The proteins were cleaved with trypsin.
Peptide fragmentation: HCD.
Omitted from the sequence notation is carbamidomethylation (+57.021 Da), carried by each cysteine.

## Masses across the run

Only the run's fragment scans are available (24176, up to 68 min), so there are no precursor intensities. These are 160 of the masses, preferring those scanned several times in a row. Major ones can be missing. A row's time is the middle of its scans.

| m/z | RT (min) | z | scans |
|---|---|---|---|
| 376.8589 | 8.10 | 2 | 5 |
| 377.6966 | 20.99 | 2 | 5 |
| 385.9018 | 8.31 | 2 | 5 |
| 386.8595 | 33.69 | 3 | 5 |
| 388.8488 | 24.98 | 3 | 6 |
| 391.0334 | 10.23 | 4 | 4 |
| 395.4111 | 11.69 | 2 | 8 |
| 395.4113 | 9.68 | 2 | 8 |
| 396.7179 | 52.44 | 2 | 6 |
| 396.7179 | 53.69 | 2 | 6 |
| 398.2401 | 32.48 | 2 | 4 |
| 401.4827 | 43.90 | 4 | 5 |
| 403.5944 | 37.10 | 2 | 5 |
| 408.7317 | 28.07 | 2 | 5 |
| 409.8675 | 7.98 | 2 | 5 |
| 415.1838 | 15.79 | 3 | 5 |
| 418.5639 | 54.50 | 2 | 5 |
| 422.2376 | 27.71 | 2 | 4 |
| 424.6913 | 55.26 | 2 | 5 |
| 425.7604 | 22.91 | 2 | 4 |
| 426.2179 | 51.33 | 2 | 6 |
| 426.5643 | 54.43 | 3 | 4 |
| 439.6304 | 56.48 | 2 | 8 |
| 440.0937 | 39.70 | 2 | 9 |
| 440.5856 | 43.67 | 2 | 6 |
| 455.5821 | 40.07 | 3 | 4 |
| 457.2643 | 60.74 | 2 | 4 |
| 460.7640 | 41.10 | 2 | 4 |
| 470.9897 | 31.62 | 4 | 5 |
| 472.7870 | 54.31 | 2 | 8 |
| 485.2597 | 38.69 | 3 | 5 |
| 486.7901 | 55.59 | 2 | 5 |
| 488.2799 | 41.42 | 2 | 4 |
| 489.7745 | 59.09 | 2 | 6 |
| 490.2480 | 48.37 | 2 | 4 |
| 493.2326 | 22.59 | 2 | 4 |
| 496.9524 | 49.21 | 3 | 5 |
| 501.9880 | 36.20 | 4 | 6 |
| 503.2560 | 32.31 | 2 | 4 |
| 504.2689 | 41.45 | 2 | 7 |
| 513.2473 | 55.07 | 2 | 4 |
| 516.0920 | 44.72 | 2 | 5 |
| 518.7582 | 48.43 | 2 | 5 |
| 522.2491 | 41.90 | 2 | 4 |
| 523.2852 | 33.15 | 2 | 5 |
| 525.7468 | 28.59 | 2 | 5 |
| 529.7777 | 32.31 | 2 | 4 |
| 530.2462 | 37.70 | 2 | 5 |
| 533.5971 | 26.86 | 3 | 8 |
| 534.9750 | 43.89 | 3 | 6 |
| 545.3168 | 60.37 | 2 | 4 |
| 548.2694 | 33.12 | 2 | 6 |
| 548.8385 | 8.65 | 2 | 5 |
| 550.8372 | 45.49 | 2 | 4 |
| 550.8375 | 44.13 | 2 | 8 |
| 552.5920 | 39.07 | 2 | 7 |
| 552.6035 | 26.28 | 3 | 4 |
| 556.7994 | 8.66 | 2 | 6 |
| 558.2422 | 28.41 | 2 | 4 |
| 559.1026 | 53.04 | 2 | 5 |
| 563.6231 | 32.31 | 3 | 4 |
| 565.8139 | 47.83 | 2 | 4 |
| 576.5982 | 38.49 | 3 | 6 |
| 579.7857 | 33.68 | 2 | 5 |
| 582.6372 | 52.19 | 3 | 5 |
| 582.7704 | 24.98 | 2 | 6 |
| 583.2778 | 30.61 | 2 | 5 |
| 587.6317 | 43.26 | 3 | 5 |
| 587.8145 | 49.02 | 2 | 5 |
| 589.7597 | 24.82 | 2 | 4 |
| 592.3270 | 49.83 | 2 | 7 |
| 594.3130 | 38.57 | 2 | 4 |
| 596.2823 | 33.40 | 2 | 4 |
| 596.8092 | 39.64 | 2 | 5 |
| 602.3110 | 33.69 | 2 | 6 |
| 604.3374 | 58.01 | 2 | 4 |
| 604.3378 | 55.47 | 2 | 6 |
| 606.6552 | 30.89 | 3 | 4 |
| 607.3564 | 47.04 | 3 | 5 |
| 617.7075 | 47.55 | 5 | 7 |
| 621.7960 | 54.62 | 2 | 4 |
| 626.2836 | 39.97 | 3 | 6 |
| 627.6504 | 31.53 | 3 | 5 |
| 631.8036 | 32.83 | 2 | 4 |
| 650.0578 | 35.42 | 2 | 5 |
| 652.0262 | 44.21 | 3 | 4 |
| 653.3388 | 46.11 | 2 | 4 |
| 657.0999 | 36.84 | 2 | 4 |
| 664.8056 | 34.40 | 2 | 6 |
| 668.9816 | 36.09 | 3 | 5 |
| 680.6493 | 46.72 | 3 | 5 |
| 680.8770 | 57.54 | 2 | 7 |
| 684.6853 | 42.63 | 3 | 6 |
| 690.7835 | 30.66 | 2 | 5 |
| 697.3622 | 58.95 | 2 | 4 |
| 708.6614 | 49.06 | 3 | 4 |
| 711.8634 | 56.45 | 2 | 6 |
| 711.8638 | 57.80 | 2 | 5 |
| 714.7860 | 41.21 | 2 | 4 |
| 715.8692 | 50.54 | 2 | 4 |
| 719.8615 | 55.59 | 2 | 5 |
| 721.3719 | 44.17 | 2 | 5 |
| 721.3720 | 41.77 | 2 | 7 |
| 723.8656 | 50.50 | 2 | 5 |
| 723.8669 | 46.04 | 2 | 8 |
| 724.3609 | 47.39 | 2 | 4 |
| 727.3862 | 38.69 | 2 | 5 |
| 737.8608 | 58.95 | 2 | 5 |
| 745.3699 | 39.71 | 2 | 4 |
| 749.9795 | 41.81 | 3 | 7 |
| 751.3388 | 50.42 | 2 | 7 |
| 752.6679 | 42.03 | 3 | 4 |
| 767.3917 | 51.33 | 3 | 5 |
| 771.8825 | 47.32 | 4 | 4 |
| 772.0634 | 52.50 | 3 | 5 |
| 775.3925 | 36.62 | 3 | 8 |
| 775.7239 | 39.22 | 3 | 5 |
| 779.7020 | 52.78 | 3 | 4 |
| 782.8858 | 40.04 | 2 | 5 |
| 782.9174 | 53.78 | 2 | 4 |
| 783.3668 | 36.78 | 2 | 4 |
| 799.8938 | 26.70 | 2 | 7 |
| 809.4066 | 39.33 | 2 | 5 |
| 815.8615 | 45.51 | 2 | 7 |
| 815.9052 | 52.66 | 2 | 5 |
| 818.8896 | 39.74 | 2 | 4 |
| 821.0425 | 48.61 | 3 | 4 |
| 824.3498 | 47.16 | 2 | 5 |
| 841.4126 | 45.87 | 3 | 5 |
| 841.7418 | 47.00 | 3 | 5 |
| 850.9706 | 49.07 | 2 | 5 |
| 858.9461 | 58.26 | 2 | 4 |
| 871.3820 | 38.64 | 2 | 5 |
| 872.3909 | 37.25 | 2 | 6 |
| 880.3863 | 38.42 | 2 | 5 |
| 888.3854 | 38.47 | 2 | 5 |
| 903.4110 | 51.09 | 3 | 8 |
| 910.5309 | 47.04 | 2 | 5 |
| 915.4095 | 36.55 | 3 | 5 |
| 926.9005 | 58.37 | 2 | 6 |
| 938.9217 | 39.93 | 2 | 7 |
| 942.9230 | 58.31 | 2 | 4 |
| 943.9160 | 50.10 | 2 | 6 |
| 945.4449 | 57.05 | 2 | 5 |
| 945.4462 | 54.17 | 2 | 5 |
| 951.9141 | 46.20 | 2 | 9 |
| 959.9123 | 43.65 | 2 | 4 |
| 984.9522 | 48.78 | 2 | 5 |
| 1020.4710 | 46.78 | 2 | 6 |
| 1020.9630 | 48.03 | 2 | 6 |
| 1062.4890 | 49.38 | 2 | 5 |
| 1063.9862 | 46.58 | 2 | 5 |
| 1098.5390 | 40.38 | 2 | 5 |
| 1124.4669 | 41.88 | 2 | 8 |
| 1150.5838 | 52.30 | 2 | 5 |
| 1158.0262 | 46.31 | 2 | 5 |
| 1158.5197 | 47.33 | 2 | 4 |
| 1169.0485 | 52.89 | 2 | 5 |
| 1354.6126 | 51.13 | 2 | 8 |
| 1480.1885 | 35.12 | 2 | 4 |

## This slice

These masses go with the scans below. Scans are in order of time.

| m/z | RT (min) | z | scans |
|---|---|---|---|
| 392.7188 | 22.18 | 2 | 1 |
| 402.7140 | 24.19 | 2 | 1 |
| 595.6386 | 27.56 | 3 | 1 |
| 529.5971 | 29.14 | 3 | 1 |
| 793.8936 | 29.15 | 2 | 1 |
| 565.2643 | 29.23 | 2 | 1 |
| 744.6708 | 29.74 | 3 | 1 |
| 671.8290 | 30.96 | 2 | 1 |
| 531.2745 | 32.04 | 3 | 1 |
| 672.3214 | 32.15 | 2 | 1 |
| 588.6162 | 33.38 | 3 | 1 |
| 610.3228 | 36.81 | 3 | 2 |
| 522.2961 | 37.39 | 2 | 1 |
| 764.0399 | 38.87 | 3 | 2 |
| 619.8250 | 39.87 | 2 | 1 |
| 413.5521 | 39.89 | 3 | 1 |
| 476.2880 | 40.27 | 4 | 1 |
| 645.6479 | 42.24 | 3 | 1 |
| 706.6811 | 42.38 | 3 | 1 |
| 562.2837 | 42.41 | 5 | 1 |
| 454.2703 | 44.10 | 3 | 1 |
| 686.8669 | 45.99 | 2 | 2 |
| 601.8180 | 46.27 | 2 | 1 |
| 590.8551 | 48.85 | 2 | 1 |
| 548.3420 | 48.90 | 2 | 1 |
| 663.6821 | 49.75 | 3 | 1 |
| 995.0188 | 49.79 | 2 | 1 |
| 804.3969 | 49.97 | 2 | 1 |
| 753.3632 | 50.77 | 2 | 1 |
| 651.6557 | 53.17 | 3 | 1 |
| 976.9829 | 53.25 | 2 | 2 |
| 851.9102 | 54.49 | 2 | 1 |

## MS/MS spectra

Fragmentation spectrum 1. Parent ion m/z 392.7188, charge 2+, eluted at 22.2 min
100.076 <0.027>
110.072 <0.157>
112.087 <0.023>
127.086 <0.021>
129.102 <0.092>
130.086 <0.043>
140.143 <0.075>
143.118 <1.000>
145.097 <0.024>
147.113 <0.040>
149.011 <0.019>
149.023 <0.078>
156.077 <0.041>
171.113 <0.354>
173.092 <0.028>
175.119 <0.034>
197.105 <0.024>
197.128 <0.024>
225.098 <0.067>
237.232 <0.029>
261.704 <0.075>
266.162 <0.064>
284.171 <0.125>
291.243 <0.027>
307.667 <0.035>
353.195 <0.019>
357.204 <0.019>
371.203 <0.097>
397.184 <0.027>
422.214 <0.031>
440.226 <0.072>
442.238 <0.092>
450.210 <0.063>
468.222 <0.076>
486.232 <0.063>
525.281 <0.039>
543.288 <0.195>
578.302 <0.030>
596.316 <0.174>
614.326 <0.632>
Peak annotations:
  147.113 y1
  284.171 y2
  371.203 y3
  442.238 y4
  543.288 y5
  614.326 y6
  307.667 y6^2
  357.204 y7^2
  171.113 b2
  129.102 y1-H2O
  130.086 y1-NH3
  266.162 y2-H2O
  353.195 y3-H2O
  525.281 y5-H2O
  596.316 y6-H2O
  143.118 a2
  145.097 AT-CO internal
  173.092 AT internal
  197.105 SH-CO internal
  225.098 SH internal
  397.184 TASH internal
  110.072 imm. H
Peptide call: AVATASHK
Confidence: firm, 99%

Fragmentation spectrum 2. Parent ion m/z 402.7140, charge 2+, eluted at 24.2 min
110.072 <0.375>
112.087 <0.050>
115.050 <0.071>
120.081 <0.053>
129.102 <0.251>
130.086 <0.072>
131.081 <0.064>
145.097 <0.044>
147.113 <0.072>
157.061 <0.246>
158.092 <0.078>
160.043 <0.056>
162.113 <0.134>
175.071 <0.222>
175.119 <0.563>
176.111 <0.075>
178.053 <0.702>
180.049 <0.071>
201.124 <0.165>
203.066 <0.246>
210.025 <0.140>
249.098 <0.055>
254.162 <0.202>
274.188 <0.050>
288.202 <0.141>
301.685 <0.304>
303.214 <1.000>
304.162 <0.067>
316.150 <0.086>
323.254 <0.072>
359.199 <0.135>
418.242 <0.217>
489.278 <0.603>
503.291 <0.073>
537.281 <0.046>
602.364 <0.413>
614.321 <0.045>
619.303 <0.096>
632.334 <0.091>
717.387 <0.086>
Peak annotations:
  175.119 y1
  303.214 y2
  418.242 y3
  489.278 y4
  602.364 y5
  301.685 y5^2
  717.387 y6
  359.199 y6^2
  203.066 b2
  316.150 b3
  158.092 y1-NH3
  175.071 a2
  112.087 imm. R-NH3
Peptide call: SDLADKR
Confidence: good, 95%

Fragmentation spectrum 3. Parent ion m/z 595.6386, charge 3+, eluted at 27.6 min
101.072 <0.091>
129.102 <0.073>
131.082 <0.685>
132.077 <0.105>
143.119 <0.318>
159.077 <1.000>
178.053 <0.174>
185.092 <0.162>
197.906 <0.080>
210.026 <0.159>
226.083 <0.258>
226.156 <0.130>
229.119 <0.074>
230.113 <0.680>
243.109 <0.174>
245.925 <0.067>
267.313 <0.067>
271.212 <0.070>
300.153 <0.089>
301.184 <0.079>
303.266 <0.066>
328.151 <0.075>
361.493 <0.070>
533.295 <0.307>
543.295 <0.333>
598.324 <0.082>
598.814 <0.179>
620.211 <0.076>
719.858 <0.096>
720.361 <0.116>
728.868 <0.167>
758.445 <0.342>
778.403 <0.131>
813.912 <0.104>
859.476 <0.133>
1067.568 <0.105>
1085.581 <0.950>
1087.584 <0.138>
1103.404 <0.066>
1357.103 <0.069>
Peak annotations:
  533.295 y5
  758.445 y7
  859.476 y8
  1085.581 y10
  543.295 y10^2
  728.868 y13^2
  778.403 y14^2
  813.912 y15^2
  159.077 b2
  230.113 b3
  129.102 y1-H2O
  1067.568 y10-H2O
  598.324 y11-H2O^2
  598.814 y11-NH3^2
  719.858 y13-H2O^2
  720.361 y13-NH3^2
  131.082 a2
  226.156 PK internal
  229.119 VE internal
  243.109 NQ internal
  300.153 AVE internal
  328.151 PET internal
  101.072 imm. Q
Peptide call: SAAVENQPETPKPTTSK
Confidence: good, 90%

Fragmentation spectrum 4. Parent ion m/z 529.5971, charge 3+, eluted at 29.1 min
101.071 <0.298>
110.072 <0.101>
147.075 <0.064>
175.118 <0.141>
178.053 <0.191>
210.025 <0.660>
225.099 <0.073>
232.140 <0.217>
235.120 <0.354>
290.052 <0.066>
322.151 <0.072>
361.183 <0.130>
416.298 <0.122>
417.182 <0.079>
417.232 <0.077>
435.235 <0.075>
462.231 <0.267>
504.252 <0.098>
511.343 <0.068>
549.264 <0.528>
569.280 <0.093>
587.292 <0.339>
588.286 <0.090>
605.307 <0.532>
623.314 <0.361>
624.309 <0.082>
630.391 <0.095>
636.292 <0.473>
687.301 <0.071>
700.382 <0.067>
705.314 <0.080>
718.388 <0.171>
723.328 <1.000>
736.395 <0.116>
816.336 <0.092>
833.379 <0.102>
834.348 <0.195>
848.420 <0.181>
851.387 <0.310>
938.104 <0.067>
Peak annotations:
  175.118 y1
  232.140 y2
  361.183 y3
  462.231 y4
  549.264 y5
  636.292 y6
  723.328 y7
  851.387 y8
  235.120 b2
  322.151 b3
  435.235 b4
  623.314 b6
  736.395 b7
  705.314 y7-H2O
  833.379 y8-H2O
  624.309 y12-H2O^2
  504.252 b5-H2O
  605.307 b6-H2O
  718.388 b7-H2O
  225.099 HS internal
  101.071 imm. Q
  110.072 imm. H
Peptide call: PHSISTLQSSSTEGR
Confidence: firm, 99%

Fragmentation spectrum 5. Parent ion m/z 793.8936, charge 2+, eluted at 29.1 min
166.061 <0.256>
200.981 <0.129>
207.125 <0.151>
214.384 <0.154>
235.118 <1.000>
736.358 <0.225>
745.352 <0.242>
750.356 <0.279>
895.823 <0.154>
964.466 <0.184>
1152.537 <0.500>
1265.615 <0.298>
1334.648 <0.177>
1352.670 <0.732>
Peak annotations:
  964.466 y9
  1152.537 y11
  1265.615 y12
  1352.670 y13
  745.352 y14^2
  235.118 b2
  1334.648 y13-H2O
  736.358 y14-H2O^2
  207.125 a2
Peptide call: PHSISTLQSSSTEGR
Confidence: good, 90%

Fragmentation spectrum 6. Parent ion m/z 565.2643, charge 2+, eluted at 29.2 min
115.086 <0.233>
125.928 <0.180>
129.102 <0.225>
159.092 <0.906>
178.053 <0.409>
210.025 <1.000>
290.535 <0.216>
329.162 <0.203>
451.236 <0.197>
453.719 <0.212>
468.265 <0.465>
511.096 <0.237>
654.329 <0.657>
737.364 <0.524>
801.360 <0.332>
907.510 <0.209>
Peak annotations:
  468.265 y4
  654.329 y6
  801.360 y7
  329.162 b3
  451.236 y4-NH3
  737.364 y7-CH4SO
  115.086 a2
  159.092 imm. W
Peptide call: AAWM(ox)ADHGVR
Confidence: good, 90%

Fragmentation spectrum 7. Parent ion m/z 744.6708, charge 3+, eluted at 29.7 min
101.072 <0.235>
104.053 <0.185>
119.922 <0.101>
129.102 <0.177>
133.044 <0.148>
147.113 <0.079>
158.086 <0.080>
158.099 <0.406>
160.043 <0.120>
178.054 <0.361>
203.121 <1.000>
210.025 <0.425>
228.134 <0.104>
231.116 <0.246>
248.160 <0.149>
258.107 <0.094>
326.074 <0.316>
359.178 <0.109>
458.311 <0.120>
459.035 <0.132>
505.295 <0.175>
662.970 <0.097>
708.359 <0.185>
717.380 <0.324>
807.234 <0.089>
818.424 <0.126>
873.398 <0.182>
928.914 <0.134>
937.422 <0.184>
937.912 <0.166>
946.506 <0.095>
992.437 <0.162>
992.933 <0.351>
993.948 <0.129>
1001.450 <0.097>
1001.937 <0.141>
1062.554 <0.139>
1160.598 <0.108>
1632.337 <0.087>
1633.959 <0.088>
Peak annotations:
  147.113 y1
  248.160 y2
  505.295 y4
  717.380 y6
  818.424 y7
  946.506 y8
  1160.598 y10
  937.422 y15^2
  1001.450 y16^2
  231.116 b2
  359.178 b3
  992.933 b16^2
  129.102 y1-H2O
  928.914 y15-NH3^2
  992.437 y16-H2O^2
  203.121 a2
  228.134 VQ internal
  258.107 QE internal
  101.072 imm. Q
  104.053 imm. M
  133.044 imm. C(cam)
Peptide call: MVQECCTYVDKTPDKETK
Confidence: firm, 99%

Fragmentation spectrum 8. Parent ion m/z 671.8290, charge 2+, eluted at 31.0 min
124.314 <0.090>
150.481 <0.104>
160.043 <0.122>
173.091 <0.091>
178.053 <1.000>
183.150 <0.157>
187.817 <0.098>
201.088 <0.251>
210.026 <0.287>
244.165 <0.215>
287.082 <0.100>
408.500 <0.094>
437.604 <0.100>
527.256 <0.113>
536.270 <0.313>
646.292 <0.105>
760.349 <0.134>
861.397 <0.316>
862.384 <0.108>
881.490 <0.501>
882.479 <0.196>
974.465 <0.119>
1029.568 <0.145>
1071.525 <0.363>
Peak annotations:
  244.165 y2
  646.292 y6
  760.349 y7
  861.397 y8
  974.465 y9
  1071.525 y10
  536.270 y10^2
  201.088 b2
  527.256 y10-H2O^2
  173.091 a2
Peptide call: EAAPLTNGESEPK
Confidence: firm, 99%

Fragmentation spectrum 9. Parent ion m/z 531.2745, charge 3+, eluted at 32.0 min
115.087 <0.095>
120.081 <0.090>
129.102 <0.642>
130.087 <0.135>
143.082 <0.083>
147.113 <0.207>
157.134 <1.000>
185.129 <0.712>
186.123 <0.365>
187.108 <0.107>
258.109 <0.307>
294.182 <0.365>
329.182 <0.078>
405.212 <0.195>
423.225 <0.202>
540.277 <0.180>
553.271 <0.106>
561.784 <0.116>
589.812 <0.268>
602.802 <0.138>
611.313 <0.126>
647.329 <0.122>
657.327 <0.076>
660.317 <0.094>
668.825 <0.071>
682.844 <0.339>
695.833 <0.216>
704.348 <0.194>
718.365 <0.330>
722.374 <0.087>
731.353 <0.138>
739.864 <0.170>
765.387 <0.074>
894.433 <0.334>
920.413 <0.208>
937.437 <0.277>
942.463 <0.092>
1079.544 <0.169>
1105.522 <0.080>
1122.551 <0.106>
Peak annotations:
  147.113 y1
  294.182 y2
  423.225 y3
  765.387 y6
  937.437 y8
  1122.551 y10
  561.784 y10^2
  611.313 y11^2
  668.825 y12^2
  704.348 y13^2
  739.864 y14^2
  185.129 b2
  129.102 y1-H2O
  130.087 y1-NH3
  405.212 y3-H2O
  920.413 y8-NH3
  1105.522 y10-NH3
  553.271 y10-NH3^2
  602.802 y11-NH3^2
  660.317 y12-NH3^2
  695.833 y13-NH3^2
  731.353 y14-NH3^2
  157.134 a2
  115.087 AA-CO internal
  143.082 AA internal
  186.123 GK internal
  258.109 AAD internal
  120.081 imm. F
Peptide call: LAADVGKGDGQR(cit)EFK
Confidence: good, 90%

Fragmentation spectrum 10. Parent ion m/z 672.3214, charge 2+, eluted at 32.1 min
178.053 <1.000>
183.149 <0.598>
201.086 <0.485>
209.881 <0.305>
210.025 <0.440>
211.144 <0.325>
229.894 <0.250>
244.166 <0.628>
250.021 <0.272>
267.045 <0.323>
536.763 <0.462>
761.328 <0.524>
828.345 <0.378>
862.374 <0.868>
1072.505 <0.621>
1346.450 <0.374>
Against scan 8, the neutral mass is about 0.98 Da heavier. The peaks in common include scan 8's b2 and y2. Shifted by that mass, divided by the ion's charge: that scan's y7 to 761.328, y8 to 862.374, y10 to 1072.505, y10^2 to 536.763.
Peak annotations:
  244.166 y2
  761.328 y7
  862.374 y8
  1072.505 y10
  536.763 y10^2
  201.086 b2
  183.149 PL-CO internal
  211.144 PL internal
Peptide call: EAAPLTN(deam)GESEPK
Confidence: good, 85%

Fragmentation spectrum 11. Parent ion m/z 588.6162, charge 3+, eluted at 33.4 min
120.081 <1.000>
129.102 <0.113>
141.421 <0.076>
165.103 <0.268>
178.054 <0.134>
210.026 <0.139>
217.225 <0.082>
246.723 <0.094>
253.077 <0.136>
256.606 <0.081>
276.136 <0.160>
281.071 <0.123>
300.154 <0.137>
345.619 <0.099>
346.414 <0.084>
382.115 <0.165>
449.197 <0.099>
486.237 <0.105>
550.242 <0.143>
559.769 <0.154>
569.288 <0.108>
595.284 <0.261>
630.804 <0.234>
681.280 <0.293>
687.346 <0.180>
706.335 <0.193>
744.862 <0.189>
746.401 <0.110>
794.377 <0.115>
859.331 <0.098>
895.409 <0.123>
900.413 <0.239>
Peak annotations:
  569.288 y4
  706.335 y5
  900.413 y7
  486.237 y8^2
  559.769 y9^2
  595.284 y10^2
  630.804 y11^2
  687.346 y12^2
  744.862 y13^2
  276.136 b2
  300.154 DLA internal
  120.081 imm. F
Peptide call: FQDLAAFAGHHEHQR
Confidence: firm, 99%

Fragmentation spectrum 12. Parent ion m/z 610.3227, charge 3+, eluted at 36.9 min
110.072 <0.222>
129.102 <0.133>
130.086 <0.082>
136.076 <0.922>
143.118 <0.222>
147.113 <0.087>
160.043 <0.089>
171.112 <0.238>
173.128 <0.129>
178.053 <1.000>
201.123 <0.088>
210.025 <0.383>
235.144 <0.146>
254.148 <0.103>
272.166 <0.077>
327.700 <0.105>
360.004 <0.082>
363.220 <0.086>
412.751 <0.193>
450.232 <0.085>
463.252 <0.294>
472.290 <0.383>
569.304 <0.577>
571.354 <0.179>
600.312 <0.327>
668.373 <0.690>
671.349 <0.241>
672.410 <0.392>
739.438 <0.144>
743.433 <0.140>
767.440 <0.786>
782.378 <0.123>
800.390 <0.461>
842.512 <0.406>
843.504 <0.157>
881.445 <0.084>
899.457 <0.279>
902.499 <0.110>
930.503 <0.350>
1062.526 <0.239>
Peak annotations:
  147.113 y1
  463.252 y5
  600.312 y6
  671.349 y7
  800.390 y8
  899.457 y9
  450.232 y9^2
  1062.526 y10
  569.304 b5
  668.373 b6
  767.440 b7
  930.503 b8
  129.102 y1-H2O
  130.086 y1-NH3
  782.378 y8-H2O
  881.445 y9-H2O
  110.072 imm. H
  136.076 imm. Y
Peptide call: LRPSDVVYVEAHGTGTK
Confidence: firm, 99%

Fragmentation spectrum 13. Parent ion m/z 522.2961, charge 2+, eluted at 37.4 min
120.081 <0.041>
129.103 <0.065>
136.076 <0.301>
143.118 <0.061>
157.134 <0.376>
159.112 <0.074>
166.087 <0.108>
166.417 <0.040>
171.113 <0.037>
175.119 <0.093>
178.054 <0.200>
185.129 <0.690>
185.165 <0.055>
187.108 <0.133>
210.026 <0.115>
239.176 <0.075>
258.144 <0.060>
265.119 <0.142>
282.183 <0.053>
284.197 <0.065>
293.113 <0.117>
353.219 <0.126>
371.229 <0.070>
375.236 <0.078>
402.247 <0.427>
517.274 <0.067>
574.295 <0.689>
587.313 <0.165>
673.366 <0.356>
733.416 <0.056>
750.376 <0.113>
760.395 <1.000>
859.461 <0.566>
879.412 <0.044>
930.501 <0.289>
Peak annotations:
  175.119 y1
  402.247 y4
  517.274 y5
  574.295 y6
  673.366 y7
  760.395 y8
  859.461 y9
  930.501 y10
  185.129 b2
  284.197 b3
  371.229 b4
  353.219 b4-H2O
  157.134 a2
  143.118 AV-CO internal
  159.112 VS-CO internal
  171.113 AV internal
  187.108 VS internal
  258.144 AVS internal
Peptide call: IAVSVGDGAVR
Confidence: firm, 99%

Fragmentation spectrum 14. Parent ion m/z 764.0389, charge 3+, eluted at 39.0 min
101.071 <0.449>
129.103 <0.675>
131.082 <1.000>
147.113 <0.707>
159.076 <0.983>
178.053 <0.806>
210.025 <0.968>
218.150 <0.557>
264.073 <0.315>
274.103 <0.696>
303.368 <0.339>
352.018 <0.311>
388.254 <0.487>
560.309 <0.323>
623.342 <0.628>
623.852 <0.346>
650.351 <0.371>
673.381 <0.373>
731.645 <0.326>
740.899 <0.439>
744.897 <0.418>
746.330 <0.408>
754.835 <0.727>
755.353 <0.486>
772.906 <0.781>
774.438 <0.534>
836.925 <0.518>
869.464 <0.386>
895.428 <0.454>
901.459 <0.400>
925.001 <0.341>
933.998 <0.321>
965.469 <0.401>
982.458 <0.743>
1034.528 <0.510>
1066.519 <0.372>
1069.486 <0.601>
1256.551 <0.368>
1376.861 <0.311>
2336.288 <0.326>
Peak annotations:
  147.113 y1
  218.150 y2
  388.254 y4
  560.309 y6
  673.381 y7
  774.438 y8
  772.906 y15^2
  901.459 y17^2
  1066.519 y20^2
  159.076 b2
  274.103 b3
  1256.551 b12
  129.103 y1-H2O
  869.464 y17-CH4SO^2
  131.082 a2
  101.071 imm. Q
Peptide call: SADSQEQGRPAEIM(ox)TIGDAVAK
Confidence: firm, 99%

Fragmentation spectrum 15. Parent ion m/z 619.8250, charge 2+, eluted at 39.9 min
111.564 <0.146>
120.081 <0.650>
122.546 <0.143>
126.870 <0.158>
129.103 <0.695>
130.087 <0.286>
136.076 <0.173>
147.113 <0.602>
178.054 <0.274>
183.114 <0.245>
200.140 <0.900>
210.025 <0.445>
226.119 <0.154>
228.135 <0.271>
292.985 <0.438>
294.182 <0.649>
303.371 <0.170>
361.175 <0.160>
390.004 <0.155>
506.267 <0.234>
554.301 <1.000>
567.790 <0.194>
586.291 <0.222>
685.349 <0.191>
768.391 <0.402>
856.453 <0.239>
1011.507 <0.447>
Peak annotations:
  147.113 y1
  294.182 y2
  554.301 y4
  768.391 y6
  1011.507 y8
  506.267 y8^2
  228.135 b2
  586.291 b5
  685.349 b6
  129.103 y1-H2O
  130.087 y1-NH3
  200.140 a2
  120.081 imm. F
  136.076 imm. Y
Peptide call: NLDKDVPYFK
Confidence: firm, 99%

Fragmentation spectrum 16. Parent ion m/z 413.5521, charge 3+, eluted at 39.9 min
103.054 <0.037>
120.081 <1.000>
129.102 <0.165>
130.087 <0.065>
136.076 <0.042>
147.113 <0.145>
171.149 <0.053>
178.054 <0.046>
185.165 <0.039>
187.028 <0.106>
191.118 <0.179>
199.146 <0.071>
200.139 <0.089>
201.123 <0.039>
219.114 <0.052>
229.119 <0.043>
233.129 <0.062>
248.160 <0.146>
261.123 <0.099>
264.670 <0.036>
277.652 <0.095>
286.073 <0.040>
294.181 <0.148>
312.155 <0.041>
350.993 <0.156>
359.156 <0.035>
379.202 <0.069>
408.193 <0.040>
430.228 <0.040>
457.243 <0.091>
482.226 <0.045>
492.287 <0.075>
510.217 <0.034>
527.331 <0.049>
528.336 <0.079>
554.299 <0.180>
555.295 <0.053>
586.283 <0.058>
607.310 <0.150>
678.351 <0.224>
Same neutral mass as scan 15, at another charge and at about the same time. The peaks in common include scan 15's b5, y1, y2 and y4.
Peak annotations:
  147.113 y1
  294.181 y2
  457.243 y3
  554.299 y4
  277.652 y4^2
  586.283 b5
  129.102 y1-H2O
  130.087 y1-NH3
  200.139 a2
  201.123 LD-CO internal
  229.119 LD internal
  233.129 PY-CO internal
  261.123 PY internal
  312.155 DVP internal
  359.156 DKD internal
  408.193 PYF internal
  120.081 imm. F
  136.076 imm. Y
Peptide call: NLDKDVPYFK
Confidence: firm, 99%

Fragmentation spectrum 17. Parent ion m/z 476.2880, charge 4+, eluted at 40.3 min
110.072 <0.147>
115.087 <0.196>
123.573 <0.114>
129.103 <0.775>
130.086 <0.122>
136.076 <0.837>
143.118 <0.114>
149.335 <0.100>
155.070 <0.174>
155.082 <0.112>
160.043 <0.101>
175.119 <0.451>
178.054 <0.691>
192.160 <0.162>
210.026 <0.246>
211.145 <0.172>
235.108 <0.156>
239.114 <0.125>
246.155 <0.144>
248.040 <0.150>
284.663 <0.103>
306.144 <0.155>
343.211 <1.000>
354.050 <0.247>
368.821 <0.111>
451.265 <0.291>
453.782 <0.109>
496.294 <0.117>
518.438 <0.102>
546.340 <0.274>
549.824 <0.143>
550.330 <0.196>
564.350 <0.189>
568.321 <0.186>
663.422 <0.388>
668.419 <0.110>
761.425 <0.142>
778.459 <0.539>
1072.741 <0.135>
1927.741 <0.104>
Peak annotations:
  175.119 y1
  246.155 y2
  343.211 y3
  568.321 y5
  284.663 y5^2
  778.459 y7
  453.782 y8^2
  451.265 b4
  564.350 b5
  663.422 b6
  761.425 y7-NH3
  546.340 b5-H2O
  211.145 PL internal
  235.108 YA internal
  239.114 HT internal
  110.072 imm. H
  136.076 imm. Y
Peptide call: VIHTLVYAVKPLPQPAR
Confidence: good, 95%

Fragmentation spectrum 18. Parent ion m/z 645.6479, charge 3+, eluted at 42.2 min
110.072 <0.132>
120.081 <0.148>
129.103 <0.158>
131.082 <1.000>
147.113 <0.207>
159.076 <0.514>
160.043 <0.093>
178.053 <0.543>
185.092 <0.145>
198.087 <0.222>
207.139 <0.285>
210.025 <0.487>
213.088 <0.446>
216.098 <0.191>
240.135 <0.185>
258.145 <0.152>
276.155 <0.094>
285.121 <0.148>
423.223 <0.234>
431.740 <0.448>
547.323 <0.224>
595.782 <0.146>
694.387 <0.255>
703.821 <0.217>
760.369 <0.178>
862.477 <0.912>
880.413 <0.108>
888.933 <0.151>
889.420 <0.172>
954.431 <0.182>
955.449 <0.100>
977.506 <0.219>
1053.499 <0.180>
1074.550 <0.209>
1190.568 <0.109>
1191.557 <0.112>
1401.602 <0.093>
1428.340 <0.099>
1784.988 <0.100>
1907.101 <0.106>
Peak annotations:
  147.113 y1
  276.155 y2
  423.223 y3
  954.431 y8
  1053.499 y9
  1190.568 y10
  595.782 y10^2
  703.821 y12^2
  760.369 y13^2
  888.933 y16^2
  159.076 b2
  216.098 b3
  129.103 y1-H2O
  258.145 y2-H2O
  880.413 y16-NH3^2
  198.087 b3-H2O
  285.121 b4-H2O
  131.082 a2
  110.072 imm. H
  120.081 imm. F
Peptide call: SAGSLISEHVNGCTVFEK
Confidence: firm, 99%
Likely also present: GSAPDPAFASTLR [z=2] - y5 547.323, y6 694.387, y8 862.477, y9 977.506, y10 1074.550

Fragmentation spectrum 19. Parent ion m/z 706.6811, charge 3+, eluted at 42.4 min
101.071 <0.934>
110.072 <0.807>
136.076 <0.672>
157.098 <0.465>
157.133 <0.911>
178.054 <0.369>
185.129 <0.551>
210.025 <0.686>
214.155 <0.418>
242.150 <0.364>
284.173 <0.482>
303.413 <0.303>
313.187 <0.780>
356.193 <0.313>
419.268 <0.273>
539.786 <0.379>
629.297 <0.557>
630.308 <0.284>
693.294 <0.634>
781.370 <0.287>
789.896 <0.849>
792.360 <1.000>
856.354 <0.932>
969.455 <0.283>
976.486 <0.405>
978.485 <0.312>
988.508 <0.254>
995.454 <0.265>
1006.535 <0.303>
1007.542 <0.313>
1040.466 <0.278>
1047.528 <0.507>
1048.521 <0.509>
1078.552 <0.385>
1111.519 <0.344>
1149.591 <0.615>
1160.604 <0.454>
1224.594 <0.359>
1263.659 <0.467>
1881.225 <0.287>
Peak annotations:
  693.294 y5
  856.354 y6
  969.455 y7
  1040.466 y8
  1111.519 y9
  1224.594 y10
  157.098 b2
  356.193 b4
  781.370 b8
  1007.542 b10
  1078.552 b11
  539.786 b11^2
  1149.591 b12
  629.297 y5-CH4SO
  792.360 y6-CH4SO
  976.486 y8-CH4SO
  1047.528 y9-CH4SO
  1160.604 y10-CH4SO
  101.071 imm. Q
  110.072 imm. H
  136.076 imm. Y
Peptide call: VGAQSSNHLIAAIYNEQM(ox)R
Confidence: good, 90%

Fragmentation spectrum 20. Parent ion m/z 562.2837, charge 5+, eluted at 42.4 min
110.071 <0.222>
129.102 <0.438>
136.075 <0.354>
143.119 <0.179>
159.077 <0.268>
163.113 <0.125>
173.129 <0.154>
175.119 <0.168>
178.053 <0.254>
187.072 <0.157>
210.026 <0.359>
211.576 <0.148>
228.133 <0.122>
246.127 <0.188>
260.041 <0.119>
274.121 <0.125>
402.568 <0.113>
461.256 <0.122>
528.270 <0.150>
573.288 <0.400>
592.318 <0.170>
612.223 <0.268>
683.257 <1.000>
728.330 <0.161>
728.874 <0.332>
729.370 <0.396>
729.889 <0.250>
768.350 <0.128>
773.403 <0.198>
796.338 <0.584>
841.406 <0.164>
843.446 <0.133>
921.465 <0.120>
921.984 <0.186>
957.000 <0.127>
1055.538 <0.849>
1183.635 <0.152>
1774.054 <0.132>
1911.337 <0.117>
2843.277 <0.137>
Peak annotations:
  175.119 y1
  573.288 y4
  773.403 y6
  1055.538 y9
  528.270 y9^2
  1183.635 y10
  592.318 y10^2
  728.874 y12^2
  921.465 y16^2
  957.000 y17^2
  612.223 b6
  683.257 b7
  796.338 b8
  768.350 a8
  159.077 GT internal
  187.072 DA internal
  228.133 NL internal
  246.127 LC-CO internal
  274.121 LC internal
  110.071 imm. H
  729.370 y12^2+i
Peptide call: AGHCDAAIVAGTNLCLKPANSLNFHR
Confidence: good, 90%

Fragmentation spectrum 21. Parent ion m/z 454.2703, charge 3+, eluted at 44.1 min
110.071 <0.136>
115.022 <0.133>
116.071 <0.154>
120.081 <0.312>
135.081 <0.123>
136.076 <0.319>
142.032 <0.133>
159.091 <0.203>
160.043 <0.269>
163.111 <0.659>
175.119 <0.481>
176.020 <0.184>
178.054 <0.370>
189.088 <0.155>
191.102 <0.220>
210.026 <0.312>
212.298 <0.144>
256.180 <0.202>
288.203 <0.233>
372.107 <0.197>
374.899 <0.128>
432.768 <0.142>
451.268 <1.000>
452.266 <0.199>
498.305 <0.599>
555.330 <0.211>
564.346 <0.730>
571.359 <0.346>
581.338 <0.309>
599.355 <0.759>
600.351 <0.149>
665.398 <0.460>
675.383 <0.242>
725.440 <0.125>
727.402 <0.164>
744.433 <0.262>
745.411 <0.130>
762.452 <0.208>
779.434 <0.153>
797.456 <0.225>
Peak annotations:
  175.119 y1
  288.203 y2
  451.268 y3
  564.346 y4
  665.398 y5
  762.452 y6
  256.180 b2
  498.305 b4
  599.355 b5
  797.456 b7
  744.433 y6-H2O
  581.338 b5-H2O
  779.434 b7-H2O
  571.359 a5
  136.076 imm. Y
Peptide call: VRLETPTIYLR
Confidence: firm, 99%

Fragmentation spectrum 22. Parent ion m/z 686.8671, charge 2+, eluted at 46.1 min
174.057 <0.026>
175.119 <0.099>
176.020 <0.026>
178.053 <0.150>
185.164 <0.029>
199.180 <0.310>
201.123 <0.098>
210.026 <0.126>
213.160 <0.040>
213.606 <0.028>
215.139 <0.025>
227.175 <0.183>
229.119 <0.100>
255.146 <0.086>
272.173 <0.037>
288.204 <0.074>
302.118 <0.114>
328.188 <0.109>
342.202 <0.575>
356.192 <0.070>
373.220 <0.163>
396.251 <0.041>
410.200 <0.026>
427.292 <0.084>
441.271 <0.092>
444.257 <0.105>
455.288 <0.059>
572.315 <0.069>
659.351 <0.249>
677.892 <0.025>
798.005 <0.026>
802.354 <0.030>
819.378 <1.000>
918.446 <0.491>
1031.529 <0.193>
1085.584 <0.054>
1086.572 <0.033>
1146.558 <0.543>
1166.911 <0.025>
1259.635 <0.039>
Peak annotations:
  175.119 y1
  373.220 y3
  444.257 y4
  572.315 y5
  659.351 y6
  819.378 y7
  918.446 y8
  1031.529 y9
  1146.558 y10
  1259.635 y11
  227.175 b2
  342.202 b3
  455.288 b4
  356.192 y3-NH3
  802.354 y7-NH3
  199.180 a2
  427.292 a4
  185.164 LV-CO internal
  201.123 LD-CO internal
  213.160 LV internal
  229.119 LD internal
  328.188 DLV internal
  441.271 LDLV internal
Peptide call: LLDLVCSQAPTR
Confidence: firm, 98%

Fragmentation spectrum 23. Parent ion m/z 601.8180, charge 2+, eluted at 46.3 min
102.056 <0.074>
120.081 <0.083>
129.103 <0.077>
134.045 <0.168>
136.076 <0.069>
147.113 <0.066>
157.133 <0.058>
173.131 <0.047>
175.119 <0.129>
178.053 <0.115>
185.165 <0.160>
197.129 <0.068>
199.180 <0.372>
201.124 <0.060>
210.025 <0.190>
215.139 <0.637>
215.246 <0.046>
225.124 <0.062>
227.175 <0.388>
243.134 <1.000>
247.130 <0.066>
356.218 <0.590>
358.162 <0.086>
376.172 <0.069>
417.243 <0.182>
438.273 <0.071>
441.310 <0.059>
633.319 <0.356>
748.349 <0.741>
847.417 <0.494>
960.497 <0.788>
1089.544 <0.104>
Peak annotations:
  175.119 y1
  417.243 y3
  633.319 y5
  748.349 y6
  847.417 y7
  960.497 y8
  1089.544 y9
  243.134 b2
  356.218 b3
  225.124 b2-H2O
  215.139 a2
  358.162 DIE internal
  102.056 imm. E
Peptide call: LELVDTDIER
Confidence: firm, 99%

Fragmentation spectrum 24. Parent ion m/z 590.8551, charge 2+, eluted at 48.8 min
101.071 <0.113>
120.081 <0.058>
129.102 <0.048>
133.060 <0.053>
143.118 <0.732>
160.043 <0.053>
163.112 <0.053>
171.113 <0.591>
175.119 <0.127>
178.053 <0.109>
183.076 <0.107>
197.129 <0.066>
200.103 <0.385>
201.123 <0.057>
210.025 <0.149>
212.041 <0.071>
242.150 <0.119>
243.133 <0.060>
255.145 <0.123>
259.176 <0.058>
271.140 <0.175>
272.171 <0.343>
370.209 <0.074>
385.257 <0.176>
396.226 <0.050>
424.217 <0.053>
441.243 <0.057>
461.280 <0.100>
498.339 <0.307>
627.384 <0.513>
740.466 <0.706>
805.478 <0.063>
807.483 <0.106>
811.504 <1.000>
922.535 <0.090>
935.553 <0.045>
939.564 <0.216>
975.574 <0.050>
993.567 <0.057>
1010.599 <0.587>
Peak annotations:
  175.119 y1
  272.171 y2
  385.257 y3
  498.339 y4
  627.384 y5
  740.466 y6
  811.504 y7
  939.564 y8
  1010.599 y9
  171.113 b2
  242.150 b3
  370.209 b4
  441.243 b5
  255.145 y2-NH3
  922.535 y8-NH3
  461.280 y8-H2O^2
  993.567 y9-NH3
  424.217 b5-NH3
  143.118 a2
  200.103 AQ internal
  243.133 LE internal
  271.140 AQA internal
  101.071 imm. Q
Peptide call: AVAQALEIIPR
Confidence: firm, 99%

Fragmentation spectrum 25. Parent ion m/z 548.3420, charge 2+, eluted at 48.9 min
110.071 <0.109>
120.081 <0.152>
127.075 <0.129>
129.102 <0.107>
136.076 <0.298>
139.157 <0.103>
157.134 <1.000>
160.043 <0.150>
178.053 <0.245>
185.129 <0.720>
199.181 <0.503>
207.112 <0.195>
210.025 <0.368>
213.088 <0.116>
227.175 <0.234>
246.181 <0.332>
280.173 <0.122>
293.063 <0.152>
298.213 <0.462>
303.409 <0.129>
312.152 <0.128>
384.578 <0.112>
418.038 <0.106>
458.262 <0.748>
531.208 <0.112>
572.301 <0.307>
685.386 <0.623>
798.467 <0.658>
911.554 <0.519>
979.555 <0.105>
Peak annotations:
  246.181 y2
  458.262 y4
  572.301 y5
  685.386 y6
  798.467 y7
  911.554 y8
  185.129 b2
  298.213 b3
  129.102 y1-H2O
  157.134 a2
  199.181 II-CO internal
  213.088 PD internal
  227.175 II internal
Peptide call: AIILLNPDVK
Confidence: firm, 99%

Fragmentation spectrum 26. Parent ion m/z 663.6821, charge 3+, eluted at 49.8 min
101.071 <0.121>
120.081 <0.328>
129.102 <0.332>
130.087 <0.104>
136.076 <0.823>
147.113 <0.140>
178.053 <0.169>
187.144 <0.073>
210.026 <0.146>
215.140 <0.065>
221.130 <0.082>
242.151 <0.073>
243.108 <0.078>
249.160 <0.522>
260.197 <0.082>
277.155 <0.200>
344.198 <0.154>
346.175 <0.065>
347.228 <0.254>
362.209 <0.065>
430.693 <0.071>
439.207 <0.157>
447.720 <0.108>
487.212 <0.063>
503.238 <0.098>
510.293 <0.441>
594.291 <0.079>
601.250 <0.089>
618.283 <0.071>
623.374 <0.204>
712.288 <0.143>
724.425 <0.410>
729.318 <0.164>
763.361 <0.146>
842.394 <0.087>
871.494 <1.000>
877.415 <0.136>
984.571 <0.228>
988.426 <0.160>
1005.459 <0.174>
Peak annotations:
  147.113 y1
  260.197 y2
  347.228 y3
  510.293 y4
  623.374 y5
  724.425 y6
  871.494 y7
  984.571 y8
  277.155 b2
  763.361 b6
  877.415 b7
  439.207 b7^2
  1005.459 b8
  503.238 b8^2
  129.102 y1-H2O
  130.087 y1-NH3
  430.693 b7-NH3^2
  988.426 b8-NH3
  249.160 a2
  187.144 TI-CO internal
  215.140 TI internal
  242.151 QI internal
  243.108 NQ internal
  344.198 IFT-H2O internal
  362.209 IFT internal
  487.212 KDNE internal
  101.071 imm. Q
  120.081 imm. F
  136.076 imm. Y
Peptide call: YLKDNENQIFTIYSIK
Confidence: firm, 99%

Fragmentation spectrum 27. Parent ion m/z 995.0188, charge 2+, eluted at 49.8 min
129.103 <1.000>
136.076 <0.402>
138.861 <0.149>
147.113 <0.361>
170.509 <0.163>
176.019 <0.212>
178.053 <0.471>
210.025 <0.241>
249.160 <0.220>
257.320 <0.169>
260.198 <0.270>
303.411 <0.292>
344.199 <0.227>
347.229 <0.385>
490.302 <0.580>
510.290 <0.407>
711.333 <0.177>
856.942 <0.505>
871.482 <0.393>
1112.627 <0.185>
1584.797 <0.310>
The same neutral mass as scan 26, at another charge and at about the same time. The peaks in common include scan 26's y1, y2, y3, y4 and y7.
Peak annotations:
  147.113 y1
  260.198 y2
  347.229 y3
  510.290 y4
  871.482 y7
  1112.627 y9
  1584.797 y13
  856.942 y14^2
  129.103 y1-H2O
  249.160 a2
  136.076 imm. Y
Peptide call: YLKDNENQIFTIYSIK
Confidence: firm, 99%

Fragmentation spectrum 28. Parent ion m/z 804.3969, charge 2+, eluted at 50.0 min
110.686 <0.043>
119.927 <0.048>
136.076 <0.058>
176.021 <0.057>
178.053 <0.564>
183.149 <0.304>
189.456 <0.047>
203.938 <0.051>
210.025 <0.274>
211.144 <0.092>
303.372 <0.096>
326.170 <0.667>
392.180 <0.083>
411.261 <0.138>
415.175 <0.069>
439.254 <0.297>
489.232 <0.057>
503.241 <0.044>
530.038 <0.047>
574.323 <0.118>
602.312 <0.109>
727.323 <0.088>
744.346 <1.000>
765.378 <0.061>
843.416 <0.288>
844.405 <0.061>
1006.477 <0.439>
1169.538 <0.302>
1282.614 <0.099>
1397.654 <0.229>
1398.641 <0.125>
Peak annotations:
  503.241 y4
  744.346 y7
  843.416 y8
  1006.477 y9
  1169.538 y10
  1282.614 y11
  1397.654 y12
  211.144 b2
  326.170 b3
  439.254 b4
  602.312 b5
  765.378 b6
  415.175 y3-NH3
  727.323 y7-NH3
  183.149 a2
  411.261 a4
  574.323 a5
  392.180 DLY internal
  136.076 imm. Y
Peptide call: PIDLYYVPGSAPCR
Confidence: firm, 99%

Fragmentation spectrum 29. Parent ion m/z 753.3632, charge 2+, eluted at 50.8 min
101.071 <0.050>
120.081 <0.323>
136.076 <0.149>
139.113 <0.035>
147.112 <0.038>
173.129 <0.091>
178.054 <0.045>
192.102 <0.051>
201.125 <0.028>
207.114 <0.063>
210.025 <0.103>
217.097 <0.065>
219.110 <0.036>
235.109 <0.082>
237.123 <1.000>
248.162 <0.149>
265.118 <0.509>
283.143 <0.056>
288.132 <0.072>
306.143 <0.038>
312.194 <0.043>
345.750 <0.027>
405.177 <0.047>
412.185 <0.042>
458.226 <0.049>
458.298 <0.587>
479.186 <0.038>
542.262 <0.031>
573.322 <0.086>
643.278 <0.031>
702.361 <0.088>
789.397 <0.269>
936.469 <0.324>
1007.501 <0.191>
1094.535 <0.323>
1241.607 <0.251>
Peak annotations:
  147.112 y1
  248.162 y2
  458.298 y4
  573.322 y5
  702.361 y6
  789.397 y7
  936.469 y8
  1007.501 y9
  1094.535 y10
  1241.607 y11
  265.118 b2
  412.185 b3
  237.123 a2
  207.114 FS-CO internal
  217.097 FS-H2O internal
  235.109 FS internal
  288.132 FSA-H2O internal
  306.143 FSA internal
  312.194 PIT internal
  120.081 imm. F
  136.076 imm. Y
Peptide call: TYFSAFSEDPITK
Confidence: firm, 99%

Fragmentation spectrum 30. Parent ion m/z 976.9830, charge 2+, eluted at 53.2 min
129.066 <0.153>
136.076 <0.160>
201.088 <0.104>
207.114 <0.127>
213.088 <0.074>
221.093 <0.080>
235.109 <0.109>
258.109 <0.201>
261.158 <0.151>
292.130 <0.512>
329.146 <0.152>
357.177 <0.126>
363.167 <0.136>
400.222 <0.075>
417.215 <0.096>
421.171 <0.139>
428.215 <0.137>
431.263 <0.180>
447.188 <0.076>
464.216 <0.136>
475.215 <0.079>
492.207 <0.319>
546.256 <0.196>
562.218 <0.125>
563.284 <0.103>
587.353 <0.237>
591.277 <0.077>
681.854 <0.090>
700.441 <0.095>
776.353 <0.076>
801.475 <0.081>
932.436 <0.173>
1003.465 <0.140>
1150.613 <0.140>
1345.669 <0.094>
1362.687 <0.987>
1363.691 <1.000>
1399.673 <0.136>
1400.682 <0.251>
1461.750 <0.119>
Peak annotations:
  261.158 y2
  431.263 y4
  587.353 y6
  700.441 y7
  801.475 y8
  1150.613 y11
  1362.687 y13
  681.854 y13^2
  1461.750 y14
  235.109 b2
  292.130 b3
  363.167 b4
  492.207 b5
  591.277 b6
  1345.669 y13-NH3
  207.114 a2
  464.216 a5
  563.284 a6
  129.066 GA internal
  201.088 AE internal
  213.088 PD internal
  221.093 YG internal
  258.109 GAE internal
  357.177 GAEV internal
  421.171 YGAE internal
  447.188 PDSF internal
  562.218 PDSFD internal
  136.076 imm. Y
  1363.691 y13+i
Peptide call: AYGAEVPDSFDTLGVAVNK
Confidence: firm, 99%

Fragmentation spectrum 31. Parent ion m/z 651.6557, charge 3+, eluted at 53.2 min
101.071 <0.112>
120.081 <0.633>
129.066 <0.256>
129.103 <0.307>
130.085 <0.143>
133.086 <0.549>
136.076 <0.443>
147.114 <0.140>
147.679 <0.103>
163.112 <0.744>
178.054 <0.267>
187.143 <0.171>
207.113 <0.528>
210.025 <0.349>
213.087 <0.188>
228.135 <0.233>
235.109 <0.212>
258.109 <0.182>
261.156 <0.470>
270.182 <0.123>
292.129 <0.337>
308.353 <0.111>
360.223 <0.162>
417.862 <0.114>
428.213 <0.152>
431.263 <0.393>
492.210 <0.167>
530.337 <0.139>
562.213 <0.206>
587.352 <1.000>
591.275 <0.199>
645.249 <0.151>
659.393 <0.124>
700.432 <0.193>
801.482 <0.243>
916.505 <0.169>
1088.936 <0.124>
Same neutral mass as scan 30, in a different charge state and at about the same time. Recurring here: scan 30's b3, b5, b6, y2, y4, y6, y7 and y8.
Peak annotations:
  147.114 y1
  261.156 y2
  360.223 y3
  431.263 y4
  530.337 y5
  587.352 y6
  700.432 y7
  801.482 y8
  916.505 y9
  235.109 b2
  292.129 b3
  492.210 b5
  591.275 b6
  129.103 y1-H2O
  130.085 y1-NH3
  207.113 a2
  101.071 GA-CO internal
  129.066 GA internal
  213.087 PD internal
  228.135 GVA internal
  258.109 GAE internal
  270.182 LGV internal
  562.213 PDSFD internal
  120.081 imm. F
  136.076 imm. Y
Peptide call: AYGAEVPDSFDTLGVAVNK
Confidence: firm, 99%

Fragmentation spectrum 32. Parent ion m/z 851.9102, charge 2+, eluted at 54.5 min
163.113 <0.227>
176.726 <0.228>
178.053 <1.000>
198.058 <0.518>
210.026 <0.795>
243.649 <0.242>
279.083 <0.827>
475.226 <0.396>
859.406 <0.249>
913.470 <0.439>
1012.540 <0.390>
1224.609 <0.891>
Peak annotations:
  475.226 y4
  913.470 y8
  1012.540 y9
  1224.609 y11
  279.083 b2
Peptide call: MM(ox)LSPDVPLLDGNER
Confidence: tentative, 45%
Not ruled out: M(ox)MLSPDVPLLDGNER (tentative, 40%)
The doubt is over which residue is modified.

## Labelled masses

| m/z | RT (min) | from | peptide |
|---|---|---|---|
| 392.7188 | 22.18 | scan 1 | AVATASHK |
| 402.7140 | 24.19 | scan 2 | SDLADKR |
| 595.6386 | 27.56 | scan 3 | SAAVENQPETPKPTTSK |
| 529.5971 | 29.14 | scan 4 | PHSISTLQSSSTEGR |
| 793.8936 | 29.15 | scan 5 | PHSISTLQSSSTEGR |
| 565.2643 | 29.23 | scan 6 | AAWM(ox)ADHGVR |
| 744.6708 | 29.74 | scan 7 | MVQECCTYVDKTPDKETK |
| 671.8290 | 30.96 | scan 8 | EAAPLTNGESEPK |
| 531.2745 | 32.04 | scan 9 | LAADVGKGDGQR(cit)EFK |
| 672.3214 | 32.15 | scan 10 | EAAPLTN(deam)GESEPK |
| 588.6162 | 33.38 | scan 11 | FQDLAAFAGHHEHQR |
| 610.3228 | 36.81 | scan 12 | LRPSDVVYVEAHGTGTK |
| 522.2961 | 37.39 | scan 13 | IAVSVGDGAVR |
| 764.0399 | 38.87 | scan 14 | SADSQEQGRPAEIM(ox)TIGDAVAK |
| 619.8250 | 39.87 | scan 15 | NLDKDVPYFK |
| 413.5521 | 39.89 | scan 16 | NLDKDVPYFK |
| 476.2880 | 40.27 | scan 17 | VIHTLVYAVKPLPQPAR |
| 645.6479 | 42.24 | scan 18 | SAGSLISEHVNGCTVFEK |
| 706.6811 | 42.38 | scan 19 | VGAQSSNHLIAAIYNEQM(ox)R |
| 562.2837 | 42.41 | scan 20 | AGHCDAAIVAGTNLCLKPANSLNFHR |
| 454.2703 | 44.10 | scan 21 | VRLETPTIYLR |
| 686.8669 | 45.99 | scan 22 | LLDLVCSQAPTR |
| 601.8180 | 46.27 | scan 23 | LELVDTDIER |
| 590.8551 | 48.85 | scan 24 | AVAQALEIIPR |
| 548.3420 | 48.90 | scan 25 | AIILLNPDVK |
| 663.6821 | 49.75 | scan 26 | YLKDNENQIFTIYSIK |
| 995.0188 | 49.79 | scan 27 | YLKDNENQIFTIYSIK |
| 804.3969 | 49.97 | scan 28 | PIDLYYVPGSAPCR |
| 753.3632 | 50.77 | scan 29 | TYFSAFSEDPITK |
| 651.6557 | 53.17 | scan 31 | AYGAEVPDSFDTLGVAVNK |
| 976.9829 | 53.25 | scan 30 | AYGAEVPDSFDTLGVAVNK |
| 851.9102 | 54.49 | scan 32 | MM(ox)LSPDVPLLDGNER (site uncertain) |